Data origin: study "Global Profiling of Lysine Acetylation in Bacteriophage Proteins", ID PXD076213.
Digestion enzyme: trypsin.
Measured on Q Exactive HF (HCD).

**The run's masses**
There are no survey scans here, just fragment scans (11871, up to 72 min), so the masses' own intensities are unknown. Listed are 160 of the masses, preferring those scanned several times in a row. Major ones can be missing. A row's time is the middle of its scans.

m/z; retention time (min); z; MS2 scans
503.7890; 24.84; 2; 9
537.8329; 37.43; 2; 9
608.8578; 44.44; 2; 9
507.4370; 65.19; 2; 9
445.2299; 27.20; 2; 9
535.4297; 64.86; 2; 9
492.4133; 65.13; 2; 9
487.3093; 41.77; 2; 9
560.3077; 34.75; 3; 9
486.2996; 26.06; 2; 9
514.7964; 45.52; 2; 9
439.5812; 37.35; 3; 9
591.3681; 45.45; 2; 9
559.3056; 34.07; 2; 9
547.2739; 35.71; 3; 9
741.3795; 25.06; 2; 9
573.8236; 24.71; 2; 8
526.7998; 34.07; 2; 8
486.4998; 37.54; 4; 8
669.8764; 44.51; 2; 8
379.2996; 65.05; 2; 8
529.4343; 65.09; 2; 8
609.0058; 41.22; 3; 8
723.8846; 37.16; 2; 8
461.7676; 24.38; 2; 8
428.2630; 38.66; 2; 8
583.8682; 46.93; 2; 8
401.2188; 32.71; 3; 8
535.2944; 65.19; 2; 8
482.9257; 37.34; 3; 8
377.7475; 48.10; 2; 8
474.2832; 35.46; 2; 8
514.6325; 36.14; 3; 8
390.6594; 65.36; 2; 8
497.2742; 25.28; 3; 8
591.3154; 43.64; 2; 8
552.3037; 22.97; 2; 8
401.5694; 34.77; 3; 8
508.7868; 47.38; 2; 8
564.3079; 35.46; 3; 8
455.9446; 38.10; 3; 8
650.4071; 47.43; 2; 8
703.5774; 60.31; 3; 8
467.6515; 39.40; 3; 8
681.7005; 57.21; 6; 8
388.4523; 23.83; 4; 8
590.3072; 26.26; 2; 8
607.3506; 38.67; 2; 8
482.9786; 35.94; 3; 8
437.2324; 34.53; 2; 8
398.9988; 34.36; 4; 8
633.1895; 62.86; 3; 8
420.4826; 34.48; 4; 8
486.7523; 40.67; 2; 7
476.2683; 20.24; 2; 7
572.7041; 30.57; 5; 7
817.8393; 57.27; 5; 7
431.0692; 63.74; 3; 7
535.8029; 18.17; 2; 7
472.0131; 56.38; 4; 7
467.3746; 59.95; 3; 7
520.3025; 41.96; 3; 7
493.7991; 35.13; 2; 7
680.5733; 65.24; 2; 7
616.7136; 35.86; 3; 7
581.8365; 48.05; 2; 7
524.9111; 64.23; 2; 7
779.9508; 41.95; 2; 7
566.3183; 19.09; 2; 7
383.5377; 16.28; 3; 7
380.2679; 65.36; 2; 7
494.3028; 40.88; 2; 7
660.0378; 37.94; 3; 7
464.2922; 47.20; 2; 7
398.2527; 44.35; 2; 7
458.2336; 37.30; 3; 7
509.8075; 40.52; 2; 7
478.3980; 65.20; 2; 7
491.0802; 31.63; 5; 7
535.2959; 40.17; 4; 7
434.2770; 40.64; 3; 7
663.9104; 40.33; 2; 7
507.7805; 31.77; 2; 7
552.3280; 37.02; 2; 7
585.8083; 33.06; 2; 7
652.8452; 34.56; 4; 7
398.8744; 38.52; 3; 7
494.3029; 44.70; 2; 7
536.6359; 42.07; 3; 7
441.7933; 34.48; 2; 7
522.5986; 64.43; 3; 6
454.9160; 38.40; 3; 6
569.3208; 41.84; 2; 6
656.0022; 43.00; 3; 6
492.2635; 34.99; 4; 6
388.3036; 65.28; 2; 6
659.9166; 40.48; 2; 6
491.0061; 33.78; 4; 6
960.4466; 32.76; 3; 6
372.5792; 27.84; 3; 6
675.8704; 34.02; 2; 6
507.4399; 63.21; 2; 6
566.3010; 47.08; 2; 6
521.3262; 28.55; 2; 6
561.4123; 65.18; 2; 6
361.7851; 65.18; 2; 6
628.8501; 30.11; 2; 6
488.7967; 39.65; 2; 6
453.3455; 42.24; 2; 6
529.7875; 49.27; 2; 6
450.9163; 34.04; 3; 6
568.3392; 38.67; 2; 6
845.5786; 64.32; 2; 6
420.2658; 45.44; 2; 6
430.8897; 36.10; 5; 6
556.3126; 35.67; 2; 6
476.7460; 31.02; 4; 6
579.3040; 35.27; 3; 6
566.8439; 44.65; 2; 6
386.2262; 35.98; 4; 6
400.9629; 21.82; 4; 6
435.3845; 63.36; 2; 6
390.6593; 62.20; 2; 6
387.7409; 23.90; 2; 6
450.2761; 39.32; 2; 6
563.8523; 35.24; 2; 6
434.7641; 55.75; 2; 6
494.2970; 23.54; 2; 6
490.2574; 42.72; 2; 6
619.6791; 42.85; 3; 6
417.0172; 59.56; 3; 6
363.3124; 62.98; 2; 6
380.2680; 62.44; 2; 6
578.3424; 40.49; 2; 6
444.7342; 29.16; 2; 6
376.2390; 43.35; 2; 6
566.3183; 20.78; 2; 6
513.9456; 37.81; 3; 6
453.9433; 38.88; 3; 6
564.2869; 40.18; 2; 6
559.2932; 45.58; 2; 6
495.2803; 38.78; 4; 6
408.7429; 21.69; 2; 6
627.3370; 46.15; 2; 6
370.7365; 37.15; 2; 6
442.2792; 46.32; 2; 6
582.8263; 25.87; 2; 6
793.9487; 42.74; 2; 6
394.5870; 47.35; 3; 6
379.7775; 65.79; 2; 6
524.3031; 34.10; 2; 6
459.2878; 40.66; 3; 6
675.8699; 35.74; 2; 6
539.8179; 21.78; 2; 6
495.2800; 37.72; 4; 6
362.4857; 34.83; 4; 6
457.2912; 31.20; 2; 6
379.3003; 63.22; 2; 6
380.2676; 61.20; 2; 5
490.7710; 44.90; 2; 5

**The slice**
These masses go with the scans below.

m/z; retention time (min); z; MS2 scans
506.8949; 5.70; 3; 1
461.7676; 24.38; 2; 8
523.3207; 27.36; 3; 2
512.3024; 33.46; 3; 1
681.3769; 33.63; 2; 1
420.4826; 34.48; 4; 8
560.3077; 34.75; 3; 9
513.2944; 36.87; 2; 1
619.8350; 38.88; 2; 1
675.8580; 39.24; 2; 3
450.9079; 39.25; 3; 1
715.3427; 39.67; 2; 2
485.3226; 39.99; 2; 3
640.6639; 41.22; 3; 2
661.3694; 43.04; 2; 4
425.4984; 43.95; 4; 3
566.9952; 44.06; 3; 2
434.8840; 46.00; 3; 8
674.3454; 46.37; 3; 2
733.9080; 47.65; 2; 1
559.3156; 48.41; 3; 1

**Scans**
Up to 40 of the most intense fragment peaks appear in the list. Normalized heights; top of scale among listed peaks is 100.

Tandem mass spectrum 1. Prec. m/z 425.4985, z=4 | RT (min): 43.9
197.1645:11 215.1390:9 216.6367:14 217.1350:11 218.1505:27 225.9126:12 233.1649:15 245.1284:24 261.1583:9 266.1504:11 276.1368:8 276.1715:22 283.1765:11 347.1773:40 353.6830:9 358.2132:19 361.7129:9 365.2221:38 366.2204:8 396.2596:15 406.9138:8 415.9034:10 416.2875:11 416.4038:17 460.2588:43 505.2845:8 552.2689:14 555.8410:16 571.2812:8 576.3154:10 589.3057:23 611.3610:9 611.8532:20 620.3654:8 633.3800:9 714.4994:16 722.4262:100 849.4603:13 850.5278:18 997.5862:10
Likeliest peptide: KM(+15.99)ALELFKPFIFAK (99%)
Fragment ions: 722.4262 is y6; 460.2588 is b4; 347.1773 is b3; 365.2221 is y3; 218.1505 is y2; 245.1284 is int. PF; 589.3057 is b5; 276.1715 is int. FK; 611.8532 is y10-NH3++; 358.2132 is int. PFI; 850.5278 is y7; 555.8410 is y9++; 233.1649 is int. LF-CO; 396.2596 is b4-CH4SO; 849.4603 is b7; 283.1765 is b3-CH4SO; 217.1350 is int. PF-CO; 997.5862 is y8; 361.7129 is y6++; 261.1583 is int. LF; 611.3610 is y10-H2O++; 571.2812 is b5-H2O; 620.3654 is y10++; 276.1368 is b2; 505.2845 is int. PFIF

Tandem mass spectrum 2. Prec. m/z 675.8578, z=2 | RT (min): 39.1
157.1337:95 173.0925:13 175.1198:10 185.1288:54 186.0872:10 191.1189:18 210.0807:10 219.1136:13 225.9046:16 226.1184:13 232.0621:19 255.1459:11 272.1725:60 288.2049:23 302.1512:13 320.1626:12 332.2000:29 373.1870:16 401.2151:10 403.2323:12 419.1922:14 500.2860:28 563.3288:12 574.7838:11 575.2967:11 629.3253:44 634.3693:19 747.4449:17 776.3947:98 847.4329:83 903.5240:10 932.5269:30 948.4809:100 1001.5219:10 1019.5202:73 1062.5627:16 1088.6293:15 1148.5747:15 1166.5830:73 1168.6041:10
Likeliest peptide: AIFATAFEVEPR (99%)
Fragment ions: 948.4809 is y8; 776.3947 is y6; 157.1337 is a2; 847.4329 is y7; 1166.5830 is y10; 1019.5202 is y9; 272.1725 is y2; 185.1288 is b2; 629.3253 is y5; 332.2000 is b3; 500.2860 is y4; 191.1189 is int. FA-CO; 1148.5747 is y10-H2O; 219.1136 is int. FA; 302.1512 is int. FAT-H2O; 173.0925 is int. AT; 403.2323 is b4; 320.1626 is int. FAT; 255.1459 is y2-NH3; 574.7838 is y10-H2O++; 401.2151 is y3; 175.1198 is y1

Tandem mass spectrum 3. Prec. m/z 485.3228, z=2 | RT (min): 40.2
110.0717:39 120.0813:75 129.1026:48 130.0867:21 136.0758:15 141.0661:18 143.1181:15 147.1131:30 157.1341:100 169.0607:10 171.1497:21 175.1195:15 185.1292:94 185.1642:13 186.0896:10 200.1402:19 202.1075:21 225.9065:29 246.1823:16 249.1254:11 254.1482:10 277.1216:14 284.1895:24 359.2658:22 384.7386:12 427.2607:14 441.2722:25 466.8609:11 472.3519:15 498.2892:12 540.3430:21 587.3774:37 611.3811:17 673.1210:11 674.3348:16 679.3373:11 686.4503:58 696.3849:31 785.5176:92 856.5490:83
Likeliest peptide: IAVVDILVK (99%)
Fragment ions: 157.1341 is a2; 185.1292 is b2; 785.5176 is y7; 856.5490 is y8; 686.4503 is y6; 129.1026 is y1-H2O; 587.3774 is y5; 147.1131 is y1; 441.2722 is int. VDIL; 359.2658 is y3; 130.0867 is y1-NH3; 611.3811 is b6; 246.1823 is y2; 472.3519 is y4; 498.2892 is b5

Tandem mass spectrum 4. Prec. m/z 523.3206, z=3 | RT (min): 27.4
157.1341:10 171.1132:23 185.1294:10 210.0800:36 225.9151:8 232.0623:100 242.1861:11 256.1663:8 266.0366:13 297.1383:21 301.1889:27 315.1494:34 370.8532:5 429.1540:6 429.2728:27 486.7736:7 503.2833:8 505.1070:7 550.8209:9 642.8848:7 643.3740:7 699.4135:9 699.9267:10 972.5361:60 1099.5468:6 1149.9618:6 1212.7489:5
Likeliest peptide: VAIALKPTASITTPGK (90%)
Fragment ions: 972.5361 is y10; 301.1889 is y3; 171.1132 is b2; 550.8209 is y11++; 256.1663 is int. AIA; 503.2833 is y5; 486.7736 is y10++; 642.8848 is y13++

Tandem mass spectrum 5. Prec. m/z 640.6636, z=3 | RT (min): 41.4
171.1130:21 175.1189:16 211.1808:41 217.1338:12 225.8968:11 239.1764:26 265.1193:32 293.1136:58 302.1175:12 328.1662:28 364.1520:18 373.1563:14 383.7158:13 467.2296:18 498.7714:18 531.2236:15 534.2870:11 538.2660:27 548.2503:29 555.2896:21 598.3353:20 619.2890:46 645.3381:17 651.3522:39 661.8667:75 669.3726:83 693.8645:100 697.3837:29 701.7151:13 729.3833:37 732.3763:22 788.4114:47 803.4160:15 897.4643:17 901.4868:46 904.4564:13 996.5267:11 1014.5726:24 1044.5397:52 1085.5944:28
Likeliest peptide: GIYEAPGM(+15.99)ALLHIAYER (99%)
Fragment ions: 693.8645 is y12++; 661.8667 is y12-CH4SO++; 788.4114 is y6; 901.4868 is y7; 651.3522 is y5; 729.3833 is y13++; 697.3837 is y13-CH4SO++; 1085.5944 is y9; 538.2660 is y4; 1014.5726 is y8; 171.1130 is b2; 364.1520 is int. YEA; 467.2296 is y3; 645.3381 is y11++; 175.1189 is y1; 373.1563 is int. APGM(+15.99); 302.1175 is int. PGM(+15.99)

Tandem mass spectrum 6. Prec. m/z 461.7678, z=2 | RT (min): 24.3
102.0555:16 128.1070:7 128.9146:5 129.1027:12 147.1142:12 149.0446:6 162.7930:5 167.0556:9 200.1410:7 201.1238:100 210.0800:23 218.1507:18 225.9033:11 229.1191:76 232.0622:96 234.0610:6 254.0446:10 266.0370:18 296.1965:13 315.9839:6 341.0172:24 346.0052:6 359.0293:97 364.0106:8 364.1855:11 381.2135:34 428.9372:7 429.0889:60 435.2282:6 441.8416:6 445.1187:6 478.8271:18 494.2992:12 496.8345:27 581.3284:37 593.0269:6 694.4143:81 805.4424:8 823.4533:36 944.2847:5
Likeliest peptide: VEISIYAK (99%)
Fragment ions: 201.1238 is a2; 694.4143 is y6; 229.1191 is b2; 581.3284 is y5; 823.4533 is y7; 381.2135 is y3; 218.1507 is y2; 102.0555 is imm E; 129.1027 is y1-H2O; 494.2992 is y4; 147.1142 is y1; 364.1855 is y3-NH3; 805.4424 is y7-H2O; 200.1410 is y2-H2O; 435.2282 is int. SIYA

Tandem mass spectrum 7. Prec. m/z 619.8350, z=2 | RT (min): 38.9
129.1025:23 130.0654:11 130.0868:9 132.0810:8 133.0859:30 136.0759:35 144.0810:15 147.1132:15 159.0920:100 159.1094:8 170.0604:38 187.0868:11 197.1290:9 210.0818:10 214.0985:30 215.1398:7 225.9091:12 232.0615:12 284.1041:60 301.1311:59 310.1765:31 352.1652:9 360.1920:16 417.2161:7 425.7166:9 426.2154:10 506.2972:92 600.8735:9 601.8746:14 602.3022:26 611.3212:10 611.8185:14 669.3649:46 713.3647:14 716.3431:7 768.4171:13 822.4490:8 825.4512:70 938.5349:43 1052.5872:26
Likeliest peptide: WNLGVYPVYK (99%)
Fragment ions: 159.0920 is imm W; 506.2972 is y4; 825.4512 is y7; 284.1041 is b2-NH3; 301.1311 is b2; 669.3649 is y5; 938.5349 is y8; 136.0759 is imm Y; 310.1765 is y2; 1052.5872 is y9; 129.1025 is y1-H2O; 360.1920 is int. VYP; 147.1132 is y1; 611.8185 is precursor-NH3++ isotope; 611.3212 is precursor-NH3++; 130.0868 is y1-NH3; 197.1290 is int. PV; 716.3431 is b6-NH3; 417.2161 is int. GVYP

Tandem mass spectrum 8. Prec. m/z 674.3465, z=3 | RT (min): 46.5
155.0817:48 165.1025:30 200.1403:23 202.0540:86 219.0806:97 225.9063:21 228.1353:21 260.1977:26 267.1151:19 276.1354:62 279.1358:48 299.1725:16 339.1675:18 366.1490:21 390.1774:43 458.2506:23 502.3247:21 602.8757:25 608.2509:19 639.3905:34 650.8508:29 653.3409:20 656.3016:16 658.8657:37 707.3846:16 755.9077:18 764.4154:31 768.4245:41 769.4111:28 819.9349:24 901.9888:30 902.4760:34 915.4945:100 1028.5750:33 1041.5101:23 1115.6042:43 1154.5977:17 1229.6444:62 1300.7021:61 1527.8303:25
Likeliest peptide: AM(+15.99)FQNLANSLFEHELIK (99%)
Fragment ions: 915.4945 is y7; 219.0806 is b2; 276.1354 is int. FQ; 1229.6444 is y10; 1300.7021 is y11; 155.0817 is b2-CH4SO; 390.1774 is int. FQN; 1115.6042 is y9; 768.4245 is y6; 639.3905 is y5; 1028.5750 is y8; 764.4154 is y13++; 901.9888 is y15++; 650.8508 is y11++; 260.1977 is y2; 1527.8303 is y13; 819.9349 is y14-NH3++; 458.2506 is y7++; 200.1403 is int. NL-CO; 366.1490 is b3; 228.1353 is int. NL; 502.3247 is y4; 608.2509 is b5; 755.9077 is y13-NH3++; 707.3846 is y12++; 299.1725 is int. NLA

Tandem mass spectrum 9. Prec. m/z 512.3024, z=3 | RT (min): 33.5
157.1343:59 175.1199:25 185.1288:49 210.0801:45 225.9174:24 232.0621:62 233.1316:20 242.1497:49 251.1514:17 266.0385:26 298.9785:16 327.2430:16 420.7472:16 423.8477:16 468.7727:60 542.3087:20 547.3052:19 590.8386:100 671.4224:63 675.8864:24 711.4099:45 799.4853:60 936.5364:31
Likeliest peptide: LAGLPFHQGVVAAVR (99%)
Fragment ions: 590.8386 is y11++; 671.4224 is y7; 468.7727 is y9++; 799.4853 is y8; 157.1343 is a2; 242.1497 is b3; 185.1288 is b2; 711.4099 is y14++; 936.5364 is y9; 175.1199 is y1; 675.8864 is y13++; 542.3087 is y10++

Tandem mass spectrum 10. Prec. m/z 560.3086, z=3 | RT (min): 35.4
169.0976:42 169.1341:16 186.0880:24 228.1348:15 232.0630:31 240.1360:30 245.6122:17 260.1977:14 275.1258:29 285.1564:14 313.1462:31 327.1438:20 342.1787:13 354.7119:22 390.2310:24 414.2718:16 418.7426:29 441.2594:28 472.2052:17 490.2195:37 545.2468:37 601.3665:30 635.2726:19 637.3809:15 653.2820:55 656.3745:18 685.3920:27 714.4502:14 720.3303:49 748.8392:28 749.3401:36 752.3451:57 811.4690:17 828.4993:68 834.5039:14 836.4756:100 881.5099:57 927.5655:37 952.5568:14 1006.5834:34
Likeliest peptide: HHNTYVVNLNNLIK (99%)
Fragment ions: 828.4993 is y7; 752.3451 is b6; 653.2820 is b5; 490.2195 is b4; 927.5655 is y8; 601.3665 is y5; 275.1258 is b2; 327.1438 is b5++; 635.2726 is b5-H2O; 472.2052 is b4-H2O; 811.4690 is y7-NH3; 245.6122 is b4++; 714.4502 is y6; 260.1977 is y2; 342.1787 is int. NLN

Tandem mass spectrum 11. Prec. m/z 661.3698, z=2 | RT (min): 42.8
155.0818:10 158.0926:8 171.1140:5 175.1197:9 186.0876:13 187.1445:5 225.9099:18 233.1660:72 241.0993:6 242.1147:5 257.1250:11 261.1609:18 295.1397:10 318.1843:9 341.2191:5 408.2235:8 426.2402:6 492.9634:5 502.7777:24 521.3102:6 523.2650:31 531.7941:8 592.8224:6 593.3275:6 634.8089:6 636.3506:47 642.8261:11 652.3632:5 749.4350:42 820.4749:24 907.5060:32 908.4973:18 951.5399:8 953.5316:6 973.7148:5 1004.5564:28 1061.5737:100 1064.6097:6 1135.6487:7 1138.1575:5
Likeliest peptide: FLGPSALLNAYR (99%)
Fragment ions: 1061.5737 is y10; 233.1660 is a2; 636.3506 is y5; 749.4350 is y6; 907.5060 is y8; 523.2650 is y4; 1004.5564 is y9; 502.7777 is y9++; 820.4749 is y7; 261.1609 is b2; 186.0876 is int. NA; 155.0818 is int. GP; 318.1843 is b3; 175.1197 is y1; 158.0926 is y1-NH3; 652.3632 is precursor-H2O++; 341.2191 is int. LLN; 242.1147 is int. GPS; 171.1140 is int. LG

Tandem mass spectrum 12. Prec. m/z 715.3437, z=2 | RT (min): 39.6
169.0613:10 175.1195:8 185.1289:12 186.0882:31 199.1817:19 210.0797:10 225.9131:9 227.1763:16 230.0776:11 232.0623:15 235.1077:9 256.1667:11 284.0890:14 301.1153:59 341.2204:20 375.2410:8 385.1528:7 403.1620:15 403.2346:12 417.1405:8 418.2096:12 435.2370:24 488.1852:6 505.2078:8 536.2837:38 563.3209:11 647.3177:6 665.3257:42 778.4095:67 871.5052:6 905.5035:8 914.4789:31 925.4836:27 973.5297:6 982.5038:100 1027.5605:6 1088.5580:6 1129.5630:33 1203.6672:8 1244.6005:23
Likeliest peptide: ANDFGFLETPYR (99%)
Fragment ions: 982.5038 is y8; 778.4095 is y6; 301.1153 is b3; 665.3257 is y5; 536.2837 is y4; 1129.5630 is y9; 186.0882 is b2; 925.4836 is y7; 435.2370 is y3; 1244.6005 is y10; 284.0890 is b3-NH3; 418.2096 is y3-NH3; 230.0776 is int. ND; 169.0613 is b2-NH3; 175.1195 is y1; 505.2078 is b5; 488.1852 is b5-NH3; 647.3177 is y5-H2O

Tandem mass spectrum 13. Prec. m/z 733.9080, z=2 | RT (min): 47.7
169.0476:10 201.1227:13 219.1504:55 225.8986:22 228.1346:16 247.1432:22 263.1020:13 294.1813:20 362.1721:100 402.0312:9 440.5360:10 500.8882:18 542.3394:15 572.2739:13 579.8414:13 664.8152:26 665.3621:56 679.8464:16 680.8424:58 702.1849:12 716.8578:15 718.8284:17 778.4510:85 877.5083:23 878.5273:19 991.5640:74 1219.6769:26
Likeliest peptide: VFDINVIGNTVFK selected as M+1 (99%)
Fragment ions: 362.1721 is b3; 778.4510 is y7; 991.5640 is y9; 665.3621 is y6; 219.1504 is a2; 1219.6769 is y11; 877.5083 is y8; 247.1432 is b2; 294.1813 is y2; 228.1346 is int. IN; 201.1227 is int. TV; 572.2739 is b5-NH3; 263.1020 is int. FD

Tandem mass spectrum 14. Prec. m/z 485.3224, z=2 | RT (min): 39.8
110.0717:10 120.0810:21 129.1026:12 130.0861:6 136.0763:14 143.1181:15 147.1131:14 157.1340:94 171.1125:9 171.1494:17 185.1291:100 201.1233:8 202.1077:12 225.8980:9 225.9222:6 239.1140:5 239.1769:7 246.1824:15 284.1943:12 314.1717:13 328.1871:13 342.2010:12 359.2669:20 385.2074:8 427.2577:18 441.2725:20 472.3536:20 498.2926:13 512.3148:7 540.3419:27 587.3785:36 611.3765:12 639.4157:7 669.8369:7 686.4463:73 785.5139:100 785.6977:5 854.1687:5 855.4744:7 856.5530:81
The same precursor as scan 3 and at about the same time. Recurring here: scan 3's y1, y2, y3, y4, y5, y6, y7 and y8.
Likeliest peptide: IAVVDILVK (99%)
Fragment ions: 185.1291 is b2; 785.5139 is y7; 157.1340 is a2; 856.5530 is y8; 686.4463 is y6; 587.3785 is y5; 441.2725 is int. VDIL; 472.3536 is y4; 359.2669 is y3; 427.2577 is int. VVDI; 143.1181 is int. AV-CO; 246.1824 is y2; 147.1131 is y1; 328.1871 is int. VDI; 314.1717 is int. VVD; 498.2926 is b5; 342.2010 is int. DIL; 611.3765 is b6; 284.1943 is b3; 129.1026 is y1-H2O; 171.1125 is int. AV; 385.2074 is int. AVVD; 130.0861 is y1-NH3

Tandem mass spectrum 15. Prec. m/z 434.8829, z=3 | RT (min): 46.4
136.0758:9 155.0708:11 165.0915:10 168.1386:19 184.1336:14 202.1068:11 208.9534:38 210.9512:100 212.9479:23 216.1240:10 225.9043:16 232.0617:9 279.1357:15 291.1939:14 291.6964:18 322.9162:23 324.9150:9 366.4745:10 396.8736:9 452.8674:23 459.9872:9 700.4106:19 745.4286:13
Likeliest peptide: no peptide assigned

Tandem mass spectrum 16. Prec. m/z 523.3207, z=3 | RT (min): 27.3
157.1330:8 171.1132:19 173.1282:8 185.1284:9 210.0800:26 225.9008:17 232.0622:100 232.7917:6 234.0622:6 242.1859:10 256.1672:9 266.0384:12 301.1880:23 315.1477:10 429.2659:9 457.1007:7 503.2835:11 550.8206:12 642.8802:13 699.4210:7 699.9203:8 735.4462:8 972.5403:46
The same precursor as scan 4 and at about the same time. Shared peaks include scan 4's b2, y3, y5, y10, y11++ and y13++.
Likeliest peptide: VAIALKPTASITTPGK (90%)
Fragment ions: 972.5403 is y10; 301.1880 is y3; 171.1132 is b2; 642.8802 is y13++; 550.8206 is y11++; 503.2835 is y5; 256.1672 is int. AIA; 699.9203 is y14++ isotope; 699.4210 is y14++

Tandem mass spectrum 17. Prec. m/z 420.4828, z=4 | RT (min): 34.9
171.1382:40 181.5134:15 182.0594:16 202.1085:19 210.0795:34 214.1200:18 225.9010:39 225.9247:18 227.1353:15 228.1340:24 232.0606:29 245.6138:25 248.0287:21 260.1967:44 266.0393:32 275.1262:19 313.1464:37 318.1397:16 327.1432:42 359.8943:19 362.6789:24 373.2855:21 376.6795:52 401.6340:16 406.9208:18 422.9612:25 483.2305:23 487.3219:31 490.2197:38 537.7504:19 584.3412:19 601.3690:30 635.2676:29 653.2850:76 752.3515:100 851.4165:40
Same neutral mass as scan 10, in a different charge state. The peaks in common include scan 10's b2, b4, b4++, b5, b5++, b6, y2 and y5.
Likeliest peptide: HHNTYVVNLNNLIK (99%)
Fragment ions: 752.3515 is b6; 653.2850 is b5; 376.6795 is b6++; 260.1967 is y2; 327.1432 is b5++; 851.4165 is b7; 490.2197 is b4; 487.3219 is y4; 601.3690 is y5; 635.2676 is b5-H2O; 245.6138 is b4++; 228.1340 is int. NL; 483.2305 is b8++; 373.2855 is y3; 275.1262 is b2; 584.3412 is y5-NH3; 214.1200 is int. VN; 318.1397 is b5-H2O++

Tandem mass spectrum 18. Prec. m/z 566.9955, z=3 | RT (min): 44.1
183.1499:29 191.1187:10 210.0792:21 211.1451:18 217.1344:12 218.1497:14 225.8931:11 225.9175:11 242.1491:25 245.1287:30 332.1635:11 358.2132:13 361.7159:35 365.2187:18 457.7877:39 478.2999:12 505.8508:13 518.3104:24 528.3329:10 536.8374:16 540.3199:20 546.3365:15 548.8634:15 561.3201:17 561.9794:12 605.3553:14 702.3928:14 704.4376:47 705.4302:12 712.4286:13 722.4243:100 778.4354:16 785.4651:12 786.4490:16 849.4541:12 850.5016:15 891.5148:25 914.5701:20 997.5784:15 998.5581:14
Same neutral mass as scan 1, at another charge and at about the same time. Recurring here: scan 1's b7, y2, y3, y6, y6++ and y8.
Likeliest peptide: KM(+15.99)ALELFKPFIFAK (99%)
Fragment ions: 722.4243 is y6; 361.7159 is y6++; 365.2187 is y3; 561.3201 is precursor-NH3+++; 997.5784 is y8; 850.5016 is y7; 218.1497 is y2; 702.3928 is b6; 712.4286 is y12++; 358.2132 is int. PFI; 849.4541 is b7; 478.2999 is y4; 332.1635 is int. M(+15.99)AL

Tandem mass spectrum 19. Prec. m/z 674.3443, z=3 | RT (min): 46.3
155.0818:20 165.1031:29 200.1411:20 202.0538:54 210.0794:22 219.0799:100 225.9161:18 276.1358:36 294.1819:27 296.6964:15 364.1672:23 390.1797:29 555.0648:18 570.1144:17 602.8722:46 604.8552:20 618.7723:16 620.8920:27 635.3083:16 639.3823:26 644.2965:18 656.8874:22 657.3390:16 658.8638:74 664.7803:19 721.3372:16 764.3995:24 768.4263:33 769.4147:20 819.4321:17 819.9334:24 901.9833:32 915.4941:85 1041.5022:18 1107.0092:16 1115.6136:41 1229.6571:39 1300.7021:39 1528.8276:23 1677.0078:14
Same precursor as scan 8 and at about the same time. Shared peaks include scan 8's b2, y5, y6, y7, y9, y10, y11 and y15++.
Likeliest peptide: AM(+15.99)FQNLANSLFEHELIK (99%)
Fragment ions: 219.0799 is b2; 915.4941 is y7; 1115.6136 is y9; 1229.6571 is y10; 1300.7021 is y11; 276.1358 is int. FQ; 768.4263 is y6; 901.9833 is y15++; 390.1797 is int. FQN; 639.3823 is y5; 819.9334 is y14-NH3++; 155.0818 is b2-CH4SO; 819.4321 is y14-H2O++; 721.3372 is b6; 657.3390 is b6-CH4SO

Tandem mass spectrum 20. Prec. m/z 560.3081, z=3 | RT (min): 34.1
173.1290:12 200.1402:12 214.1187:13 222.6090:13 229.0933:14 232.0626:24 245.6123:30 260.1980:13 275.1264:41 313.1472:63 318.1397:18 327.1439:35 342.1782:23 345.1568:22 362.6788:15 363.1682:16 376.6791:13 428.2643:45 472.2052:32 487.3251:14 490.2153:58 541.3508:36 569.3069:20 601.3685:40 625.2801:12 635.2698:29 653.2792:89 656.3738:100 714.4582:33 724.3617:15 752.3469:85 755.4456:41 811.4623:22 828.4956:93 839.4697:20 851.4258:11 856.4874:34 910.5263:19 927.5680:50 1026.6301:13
Same neutral mass as scan 17, at another charge. Recurring here: scan 17's b5, b5++, b6, b6++, b7, y2, y4 and y5.
Likeliest peptide: HHNTYVVNLNNLIK (99%)
Fragment ions: 828.4956 is y7; 653.2792 is b5; 752.3469 is b6; 490.2153 is b4; 927.5680 is y8; 275.1264 is b2; 601.3685 is y5; 327.1439 is b5++; 714.4582 is y6; 472.2052 is b4-H2O; 245.6123 is b4++; 635.2698 is b5-H2O; 342.1782 is int. NLN; 811.4623 is y7-NH3; 910.5263 is y8-NH3; 318.1397 is b5-H2O++; 487.3251 is y4; 229.0933 is int. NN; 376.6791 is b6++; 260.1980 is y2; 1026.6301 is y9; 214.1187 is int. VN; 851.4258 is b7
Likely co-fragmented peptide: GGFTVDIGPVR, charge 2, m/z 559.31; its peaks: 363.1682 is b4; 428.2643 is y4; 541.3508 is y5; 656.3738 is y6; 755.4456 is y7; 856.4874 is y8

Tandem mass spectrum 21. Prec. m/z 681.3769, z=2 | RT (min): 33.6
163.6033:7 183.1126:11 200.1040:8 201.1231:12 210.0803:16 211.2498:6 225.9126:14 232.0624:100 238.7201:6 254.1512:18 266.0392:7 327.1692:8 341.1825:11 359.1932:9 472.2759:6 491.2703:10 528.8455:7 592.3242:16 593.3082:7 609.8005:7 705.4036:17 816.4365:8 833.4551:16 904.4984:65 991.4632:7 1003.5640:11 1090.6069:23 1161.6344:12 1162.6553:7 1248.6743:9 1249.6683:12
Likeliest peptide: ISASVAQLTAC(+57.02)IK (99%)
Fragment ions: 904.4984 is y8; 1090.6069 is y10; 254.1512 is b3-H2O; 705.4036 is y6; 833.4551 is y7; 592.3242 is y5; 1249.6683 is y12 isotope; 1161.6344 is y11; 201.1231 is b2; 1003.5640 is y9; 183.1126 is b2-H2O; 341.1825 is b4-H2O; 491.2703 is y4; 1248.6743 is y12; 359.1932 is b4; 816.4365 is y7-NH3; 200.1040 is int. AQ

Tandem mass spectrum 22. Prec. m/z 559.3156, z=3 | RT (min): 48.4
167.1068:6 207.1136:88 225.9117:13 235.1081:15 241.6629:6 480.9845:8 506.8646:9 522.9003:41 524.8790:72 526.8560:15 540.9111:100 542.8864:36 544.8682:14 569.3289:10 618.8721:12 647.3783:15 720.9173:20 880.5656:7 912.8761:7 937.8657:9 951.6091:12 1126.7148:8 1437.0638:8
Likeliest peptide: SFFGVDAAHIVVATLK selected as M+1 (90%)
Fragment ions: 207.1136 is a2; 720.9173 is y14++; 647.3783 is y13++; 235.1081 is b2; 618.8721 is y12++; 951.6091 is y9; 569.3289 is y11++; 880.5656 is y8

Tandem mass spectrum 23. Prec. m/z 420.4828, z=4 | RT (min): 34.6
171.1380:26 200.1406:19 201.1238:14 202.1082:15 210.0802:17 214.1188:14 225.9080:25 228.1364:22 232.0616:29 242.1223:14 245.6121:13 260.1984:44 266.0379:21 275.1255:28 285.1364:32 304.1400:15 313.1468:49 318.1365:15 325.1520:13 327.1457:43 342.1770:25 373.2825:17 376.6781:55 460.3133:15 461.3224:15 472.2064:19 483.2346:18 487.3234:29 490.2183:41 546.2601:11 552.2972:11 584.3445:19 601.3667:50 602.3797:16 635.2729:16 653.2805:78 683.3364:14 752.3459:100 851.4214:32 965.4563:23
The same precursor as scan 17 and at about the same time. The peaks in common include scan 17's b6, b6++, b7, b8++, y2, y3, y4 and y5.
Likeliest peptide: HHNTYVVNLNNLIK (99%)
Fragment ions: 752.3459 is b6; 653.2805 is b5; 376.6781 is b6++; 601.3667 is y5; 260.1984 is y2; 327.1457 is b5++; 490.2183 is b4; 851.4214 is b7; 487.3234 is y4; 275.1255 is b2; 342.1770 is int. NLN; 965.4563 is b8; 228.1364 is int. NL; 472.2064 is b4-H2O; 584.3445 is y5-NH3; 200.1406 is int. NL-CO; 483.2346 is b8++; 373.2825 is y3; 635.2729 is b5-H2O; 318.1365 is b5-H2O++; 214.1188 is int. VN; 245.6121 is b4++

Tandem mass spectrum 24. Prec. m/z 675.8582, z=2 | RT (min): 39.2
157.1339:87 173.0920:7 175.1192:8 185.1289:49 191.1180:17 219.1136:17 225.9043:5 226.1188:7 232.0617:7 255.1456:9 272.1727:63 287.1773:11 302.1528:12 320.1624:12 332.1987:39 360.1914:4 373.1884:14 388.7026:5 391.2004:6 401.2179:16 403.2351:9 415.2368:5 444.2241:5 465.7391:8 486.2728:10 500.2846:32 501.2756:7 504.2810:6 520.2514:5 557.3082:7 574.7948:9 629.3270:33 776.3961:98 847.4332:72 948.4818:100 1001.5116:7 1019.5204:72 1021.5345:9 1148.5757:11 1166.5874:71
The same precursor as scan 2 and at about the same time. Recurring here: that scan's y3, y4, y5, y6, y7, y8, y9 and y10.
Likeliest peptide: AIFATAFEVEPR (99%)
Fragment ions: 948.4818 is y8; 776.3961 is y6; 157.1339 is a2; 847.4332 is y7; 1019.5204 is y9; 1166.5874 is y10; 272.1727 is y2; 185.1289 is b2; 332.1987 is b3; 629.3270 is y5; 500.2846 is y4; 191.1180 is int. FA-CO; 219.1136 is int. FA; 401.2179 is y3; 302.1528 is int. FAT-H2O; 320.1624 is int. FAT; 1148.5757 is y10-H2O; 486.2728 is b5-H2O; 403.2351 is b4; 255.1456 is y2-NH3; 574.7948 is y10-H2O++; 465.7391 is y8-H2O++; 175.1192 is y1; 557.3082 is b6-H2O; 1001.5116 is y9-H2O; 173.0920 is int. AT; 391.2004 is int. FATA; 504.2810 is b5; 388.7026 is y6++

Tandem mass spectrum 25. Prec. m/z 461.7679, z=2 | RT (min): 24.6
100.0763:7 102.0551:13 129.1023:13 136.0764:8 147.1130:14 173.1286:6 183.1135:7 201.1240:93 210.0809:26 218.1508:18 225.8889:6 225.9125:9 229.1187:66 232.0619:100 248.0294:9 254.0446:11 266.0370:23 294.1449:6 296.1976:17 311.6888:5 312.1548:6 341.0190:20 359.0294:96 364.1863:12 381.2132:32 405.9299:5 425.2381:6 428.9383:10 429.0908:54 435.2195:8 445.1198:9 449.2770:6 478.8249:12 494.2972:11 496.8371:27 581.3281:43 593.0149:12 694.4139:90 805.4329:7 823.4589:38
Same precursor as scan 6 and at about the same time. Recurring here: scan 6's b2, y1, y2, y3, y4, y5, y6 and y7.
Likeliest peptide: VEISIYAK (99%)
Fragment ions: 201.1240 is a2; 694.4139 is y6; 229.1187 is b2; 581.3281 is y5; 823.4589 is y7; 381.2132 is y3; 218.1508 is y2; 147.1130 is y1; 129.1023 is y1-H2O; 102.0551 is imm E; 364.1863 is y3-NH3; 494.2972 is y4; 136.0764 is imm Y

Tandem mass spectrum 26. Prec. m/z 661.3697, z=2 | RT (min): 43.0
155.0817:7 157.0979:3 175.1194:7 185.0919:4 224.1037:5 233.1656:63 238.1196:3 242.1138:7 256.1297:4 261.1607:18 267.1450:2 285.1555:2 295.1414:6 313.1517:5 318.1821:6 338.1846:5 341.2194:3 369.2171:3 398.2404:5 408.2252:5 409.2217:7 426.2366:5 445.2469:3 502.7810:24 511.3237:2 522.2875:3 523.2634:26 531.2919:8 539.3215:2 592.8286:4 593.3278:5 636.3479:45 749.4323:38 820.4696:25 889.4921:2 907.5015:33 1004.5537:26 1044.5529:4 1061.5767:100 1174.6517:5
The same precursor as scan 11 and at about the same time. Shared peaks include that scan's y4, y5, y6, y7, y8, y9, y9++ and y10.
Likeliest peptide: FLGPSALLNAYR (99%)
Fragment ions: 1061.5767 is y10; 233.1656 is a2; 636.3479 is y5; 749.4323 is y6; 907.5015 is y8; 1004.5537 is y9; 523.2634 is y4; 820.4696 is y7; 502.7810 is y9++; 261.1607 is b2; 531.2919 is y10++; 155.0817 is int. GP; 242.1138 is int. GPS; 175.1194 is y1; 409.2217 is y3; 318.1821 is b3; 338.1846 is y2; 313.1517 is int. GPSA; 1174.6517 is y11; 224.1037 is int. GPS-H2O; 185.0919 is int. PS; 256.1297 is int. PSA; 1044.5529 is y10-NH3; 522.2875 is y10-H2O++; 445.2469 is y8-H2O++; 238.1196 is int. PSA-H2O; 157.0979 is int. PS-CO; 369.2171 is int. PSAL; 341.2194 is int. LLN; 889.4921 is y8-H2O

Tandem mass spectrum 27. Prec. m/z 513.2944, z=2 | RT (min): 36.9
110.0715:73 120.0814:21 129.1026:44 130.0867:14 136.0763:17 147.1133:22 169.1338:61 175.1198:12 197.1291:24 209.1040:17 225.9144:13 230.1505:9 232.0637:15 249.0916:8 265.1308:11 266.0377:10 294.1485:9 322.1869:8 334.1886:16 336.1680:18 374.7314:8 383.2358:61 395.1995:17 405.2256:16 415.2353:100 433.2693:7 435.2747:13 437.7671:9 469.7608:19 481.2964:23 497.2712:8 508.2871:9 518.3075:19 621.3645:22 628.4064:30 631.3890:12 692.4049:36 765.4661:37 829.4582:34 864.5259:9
Likeliest peptide: PVHALITM(+15.99)K (99%)
Fragment ions: 415.2353 is y7++; 110.0715 is imm H; 169.1338 is a2; 383.2358 is y7-CH4SO++; 129.1026 is y1-H2O; 765.4661 is y7-CH4SO; 692.4049 is y6; 829.4582 is y7; 628.4064 is y6-CH4SO; 197.1291 is b2; 481.2964 is precursor-CH4SO++; 621.3645 is y5; 147.1133 is y1; 518.3075 is b5; 209.1040 is int. HA; 395.1995 is y3; 334.1886 is b3; 405.2256 is b4; 130.0867 is y1-NH3; 435.2747 is int. HALI; 631.3890 is b6; 230.1505 is y2-CH4SO; 294.1485 is y2; 508.2871 is y4; 249.0916 is int. TM(+15.99); 322.1869 is int. HAL

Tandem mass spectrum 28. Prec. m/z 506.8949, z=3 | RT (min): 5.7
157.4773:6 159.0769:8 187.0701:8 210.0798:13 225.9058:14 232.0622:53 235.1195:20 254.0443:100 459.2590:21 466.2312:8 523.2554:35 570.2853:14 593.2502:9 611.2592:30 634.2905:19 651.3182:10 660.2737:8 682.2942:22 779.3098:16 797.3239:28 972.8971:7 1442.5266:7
Likeliest peptide: HPGDFGADAQGAM(+15.99)TK (99%)
Fragment ions: 523.2554 is y5; 611.2592 is b6; 797.3239 is b8; 682.2942 is b7; 459.2590 is y5-CH4SO; 235.1195 is b2; 634.2905 is y6-NH3; 779.3098 is b8-H2O; 651.3182 is y6; 593.2502 is b6-H2O; 466.2312 is y4; 159.0769 is int. AD-CO; 187.0701 is int. AD

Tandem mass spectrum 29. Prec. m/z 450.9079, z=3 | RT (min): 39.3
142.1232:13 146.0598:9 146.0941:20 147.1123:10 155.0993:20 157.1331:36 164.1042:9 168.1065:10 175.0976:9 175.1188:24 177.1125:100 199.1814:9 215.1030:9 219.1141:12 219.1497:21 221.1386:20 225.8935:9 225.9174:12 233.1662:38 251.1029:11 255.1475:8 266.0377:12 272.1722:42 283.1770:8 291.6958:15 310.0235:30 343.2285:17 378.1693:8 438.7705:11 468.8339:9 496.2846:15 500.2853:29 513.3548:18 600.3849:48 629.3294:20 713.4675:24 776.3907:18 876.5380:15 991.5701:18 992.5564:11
Same neutral mass as scan 24, in a different charge state and at about the same time. Shared peaks include scan 24's y1, y2, y4, y5 and y6.
Likeliest peptide: AIFATAFEVEPR (90%)
Fragment ions: 272.1722 is y2; 157.1331 is a2; 500.2853 is y4; 175.1188 is y1; 629.3294 is y5; 776.3907 is y6; 255.1475 is y2-NH3

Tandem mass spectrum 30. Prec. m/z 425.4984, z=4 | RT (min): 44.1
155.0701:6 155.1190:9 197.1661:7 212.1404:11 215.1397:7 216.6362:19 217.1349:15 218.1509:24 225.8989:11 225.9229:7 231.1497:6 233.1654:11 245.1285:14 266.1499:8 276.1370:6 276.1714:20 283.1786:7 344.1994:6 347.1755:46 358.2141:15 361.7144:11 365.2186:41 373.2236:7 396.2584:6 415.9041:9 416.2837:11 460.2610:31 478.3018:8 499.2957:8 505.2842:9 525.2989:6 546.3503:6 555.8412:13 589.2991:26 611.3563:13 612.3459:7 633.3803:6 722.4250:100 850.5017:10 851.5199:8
The same neutral mass as scan 18, in a different charge state and at about the same time. Shared peaks include scan 18's y2, y3, y4, y6 and y6++.
Likeliest peptide: KM(+15.99)ALELFKPFIFAK (99%)
Fragment ions: 722.4250 is y6; 347.1755 is b3; 365.2186 is y3; 460.2610 is b4; 589.2991 is b5; 218.1509 is y2; 276.1714 is int. FK; 217.1349 is int. PF-CO; 358.2141 is int. PFI; 245.1285 is int. PF; 611.3563 is y10-H2O++; 555.8412 is y9++; 212.1404 is b2-CH4SO; 361.7144 is y6++; 505.2842 is int. PFIF; 478.3018 is y4; 499.2957 is y8++; 283.1786 is b3-CH4SO; 373.2236 is int. FKP; 276.1370 is b2; 525.2989 is b5-CH4SO; 396.2584 is b4-CH4SO

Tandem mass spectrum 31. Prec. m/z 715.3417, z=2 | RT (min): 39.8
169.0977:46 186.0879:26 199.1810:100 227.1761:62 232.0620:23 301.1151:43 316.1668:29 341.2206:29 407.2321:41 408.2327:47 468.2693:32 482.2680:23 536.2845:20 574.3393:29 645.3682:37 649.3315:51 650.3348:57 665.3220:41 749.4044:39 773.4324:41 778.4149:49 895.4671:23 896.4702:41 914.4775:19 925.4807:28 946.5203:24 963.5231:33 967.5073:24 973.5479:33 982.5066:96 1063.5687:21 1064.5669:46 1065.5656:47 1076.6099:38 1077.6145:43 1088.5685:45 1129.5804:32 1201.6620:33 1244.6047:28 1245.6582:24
Same precursor as scan 12 and at about the same time. Recurring here: scan 12's b3, y4, y5, y6, y7, y8, y9 and y10.
Likeliest peptide: ANDFGFLETPYR (99%)
Fragment ions: 982.5066 is y8; 778.4149 is y6; 301.1151 is b3; 665.3220 is y5; 1129.5804 is y9; 925.4807 is y7; 1244.6047 is y10; 186.0879 is b2; 536.2845 is y4
Likely co-fragmented peptide: LLLDSLQAGASLAR, charge 2, m/z 714.42; its peaks: 227.1761 is b2; 645.3682 is y7; 773.4324 is y8; 973.5479 is y10; 1088.5685 is y11; 1201.6620 is y12

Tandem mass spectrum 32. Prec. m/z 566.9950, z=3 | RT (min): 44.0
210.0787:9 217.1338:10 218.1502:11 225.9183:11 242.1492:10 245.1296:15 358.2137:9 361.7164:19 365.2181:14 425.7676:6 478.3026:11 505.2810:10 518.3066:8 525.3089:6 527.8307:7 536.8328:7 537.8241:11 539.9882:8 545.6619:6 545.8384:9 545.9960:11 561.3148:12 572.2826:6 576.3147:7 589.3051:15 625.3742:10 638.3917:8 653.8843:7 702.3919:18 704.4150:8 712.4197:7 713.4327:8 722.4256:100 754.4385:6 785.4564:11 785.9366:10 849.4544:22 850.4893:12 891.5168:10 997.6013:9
The same neutral mass as scan 30, at another charge and at about the same time. The peaks in common include that scan's b5, y2, y3, y4, y6 and y6++.
Likeliest peptide: KM(+15.99)ALELFKPFIFAK (99%)
Fragment ions: 722.4256 is y6; 849.4544 is b7; 361.7164 is y6++; 702.3919 is b6; 589.3051 is b5; 245.1296 is int. PF; 365.2181 is y3; 561.3148 is precursor-NH3+++; 785.4564 is b7-CH4SO; 478.3026 is y4; 545.9960 is precursor-CH4SO+++ isotope; 218.1502 is y2; 505.2810 is int. PFIF; 625.3742 is y5; 217.1338 is int. PF-CO; 785.9366 is y13++; 358.2137 is int. PFI; 997.6013 is y8; 638.3917 is b6-CH4SO; 712.4197 is y12++; 545.6619 is precursor-CH4SO+++; 425.7676 is y7++; 572.2826 is b5-NH3

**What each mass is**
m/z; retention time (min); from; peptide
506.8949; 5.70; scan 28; HPGDFGADAQGAM(+15.99)TK
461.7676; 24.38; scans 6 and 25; VEISIYAK
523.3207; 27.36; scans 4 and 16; VAIALKPTASITTPGK
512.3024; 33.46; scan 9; LAGLPFHQGVVAAVR
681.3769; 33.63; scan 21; ISASVAQLTAC(+57.02)IK
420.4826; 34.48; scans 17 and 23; HHNTYVVNLNNLIK
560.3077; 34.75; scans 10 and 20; HHNTYVVNLNNLIK
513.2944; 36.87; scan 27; PVHALITM(+15.99)K
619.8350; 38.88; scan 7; WNLGVYPVYK
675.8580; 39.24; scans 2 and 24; AIFATAFEVEPR
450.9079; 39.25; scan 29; AIFATAFEVEPR
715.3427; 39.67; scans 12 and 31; ANDFGFLETPYR
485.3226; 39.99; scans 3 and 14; IAVVDILVK
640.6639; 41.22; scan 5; GIYEAPGM(+15.99)ALLHIAYER
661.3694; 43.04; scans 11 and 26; FLGPSALLNAYR
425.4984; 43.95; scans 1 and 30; KM(+15.99)ALELFKPFIFAK
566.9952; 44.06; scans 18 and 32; KM(+15.99)ALELFKPFIFAK
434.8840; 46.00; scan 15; unlabelled
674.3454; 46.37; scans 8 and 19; AM(+15.99)FQNLANSLFEHELIK
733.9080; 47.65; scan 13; VFDINVIGNTVFK selected as M+1
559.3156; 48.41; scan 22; SFFGVDAAHIVVATLK selected as M+1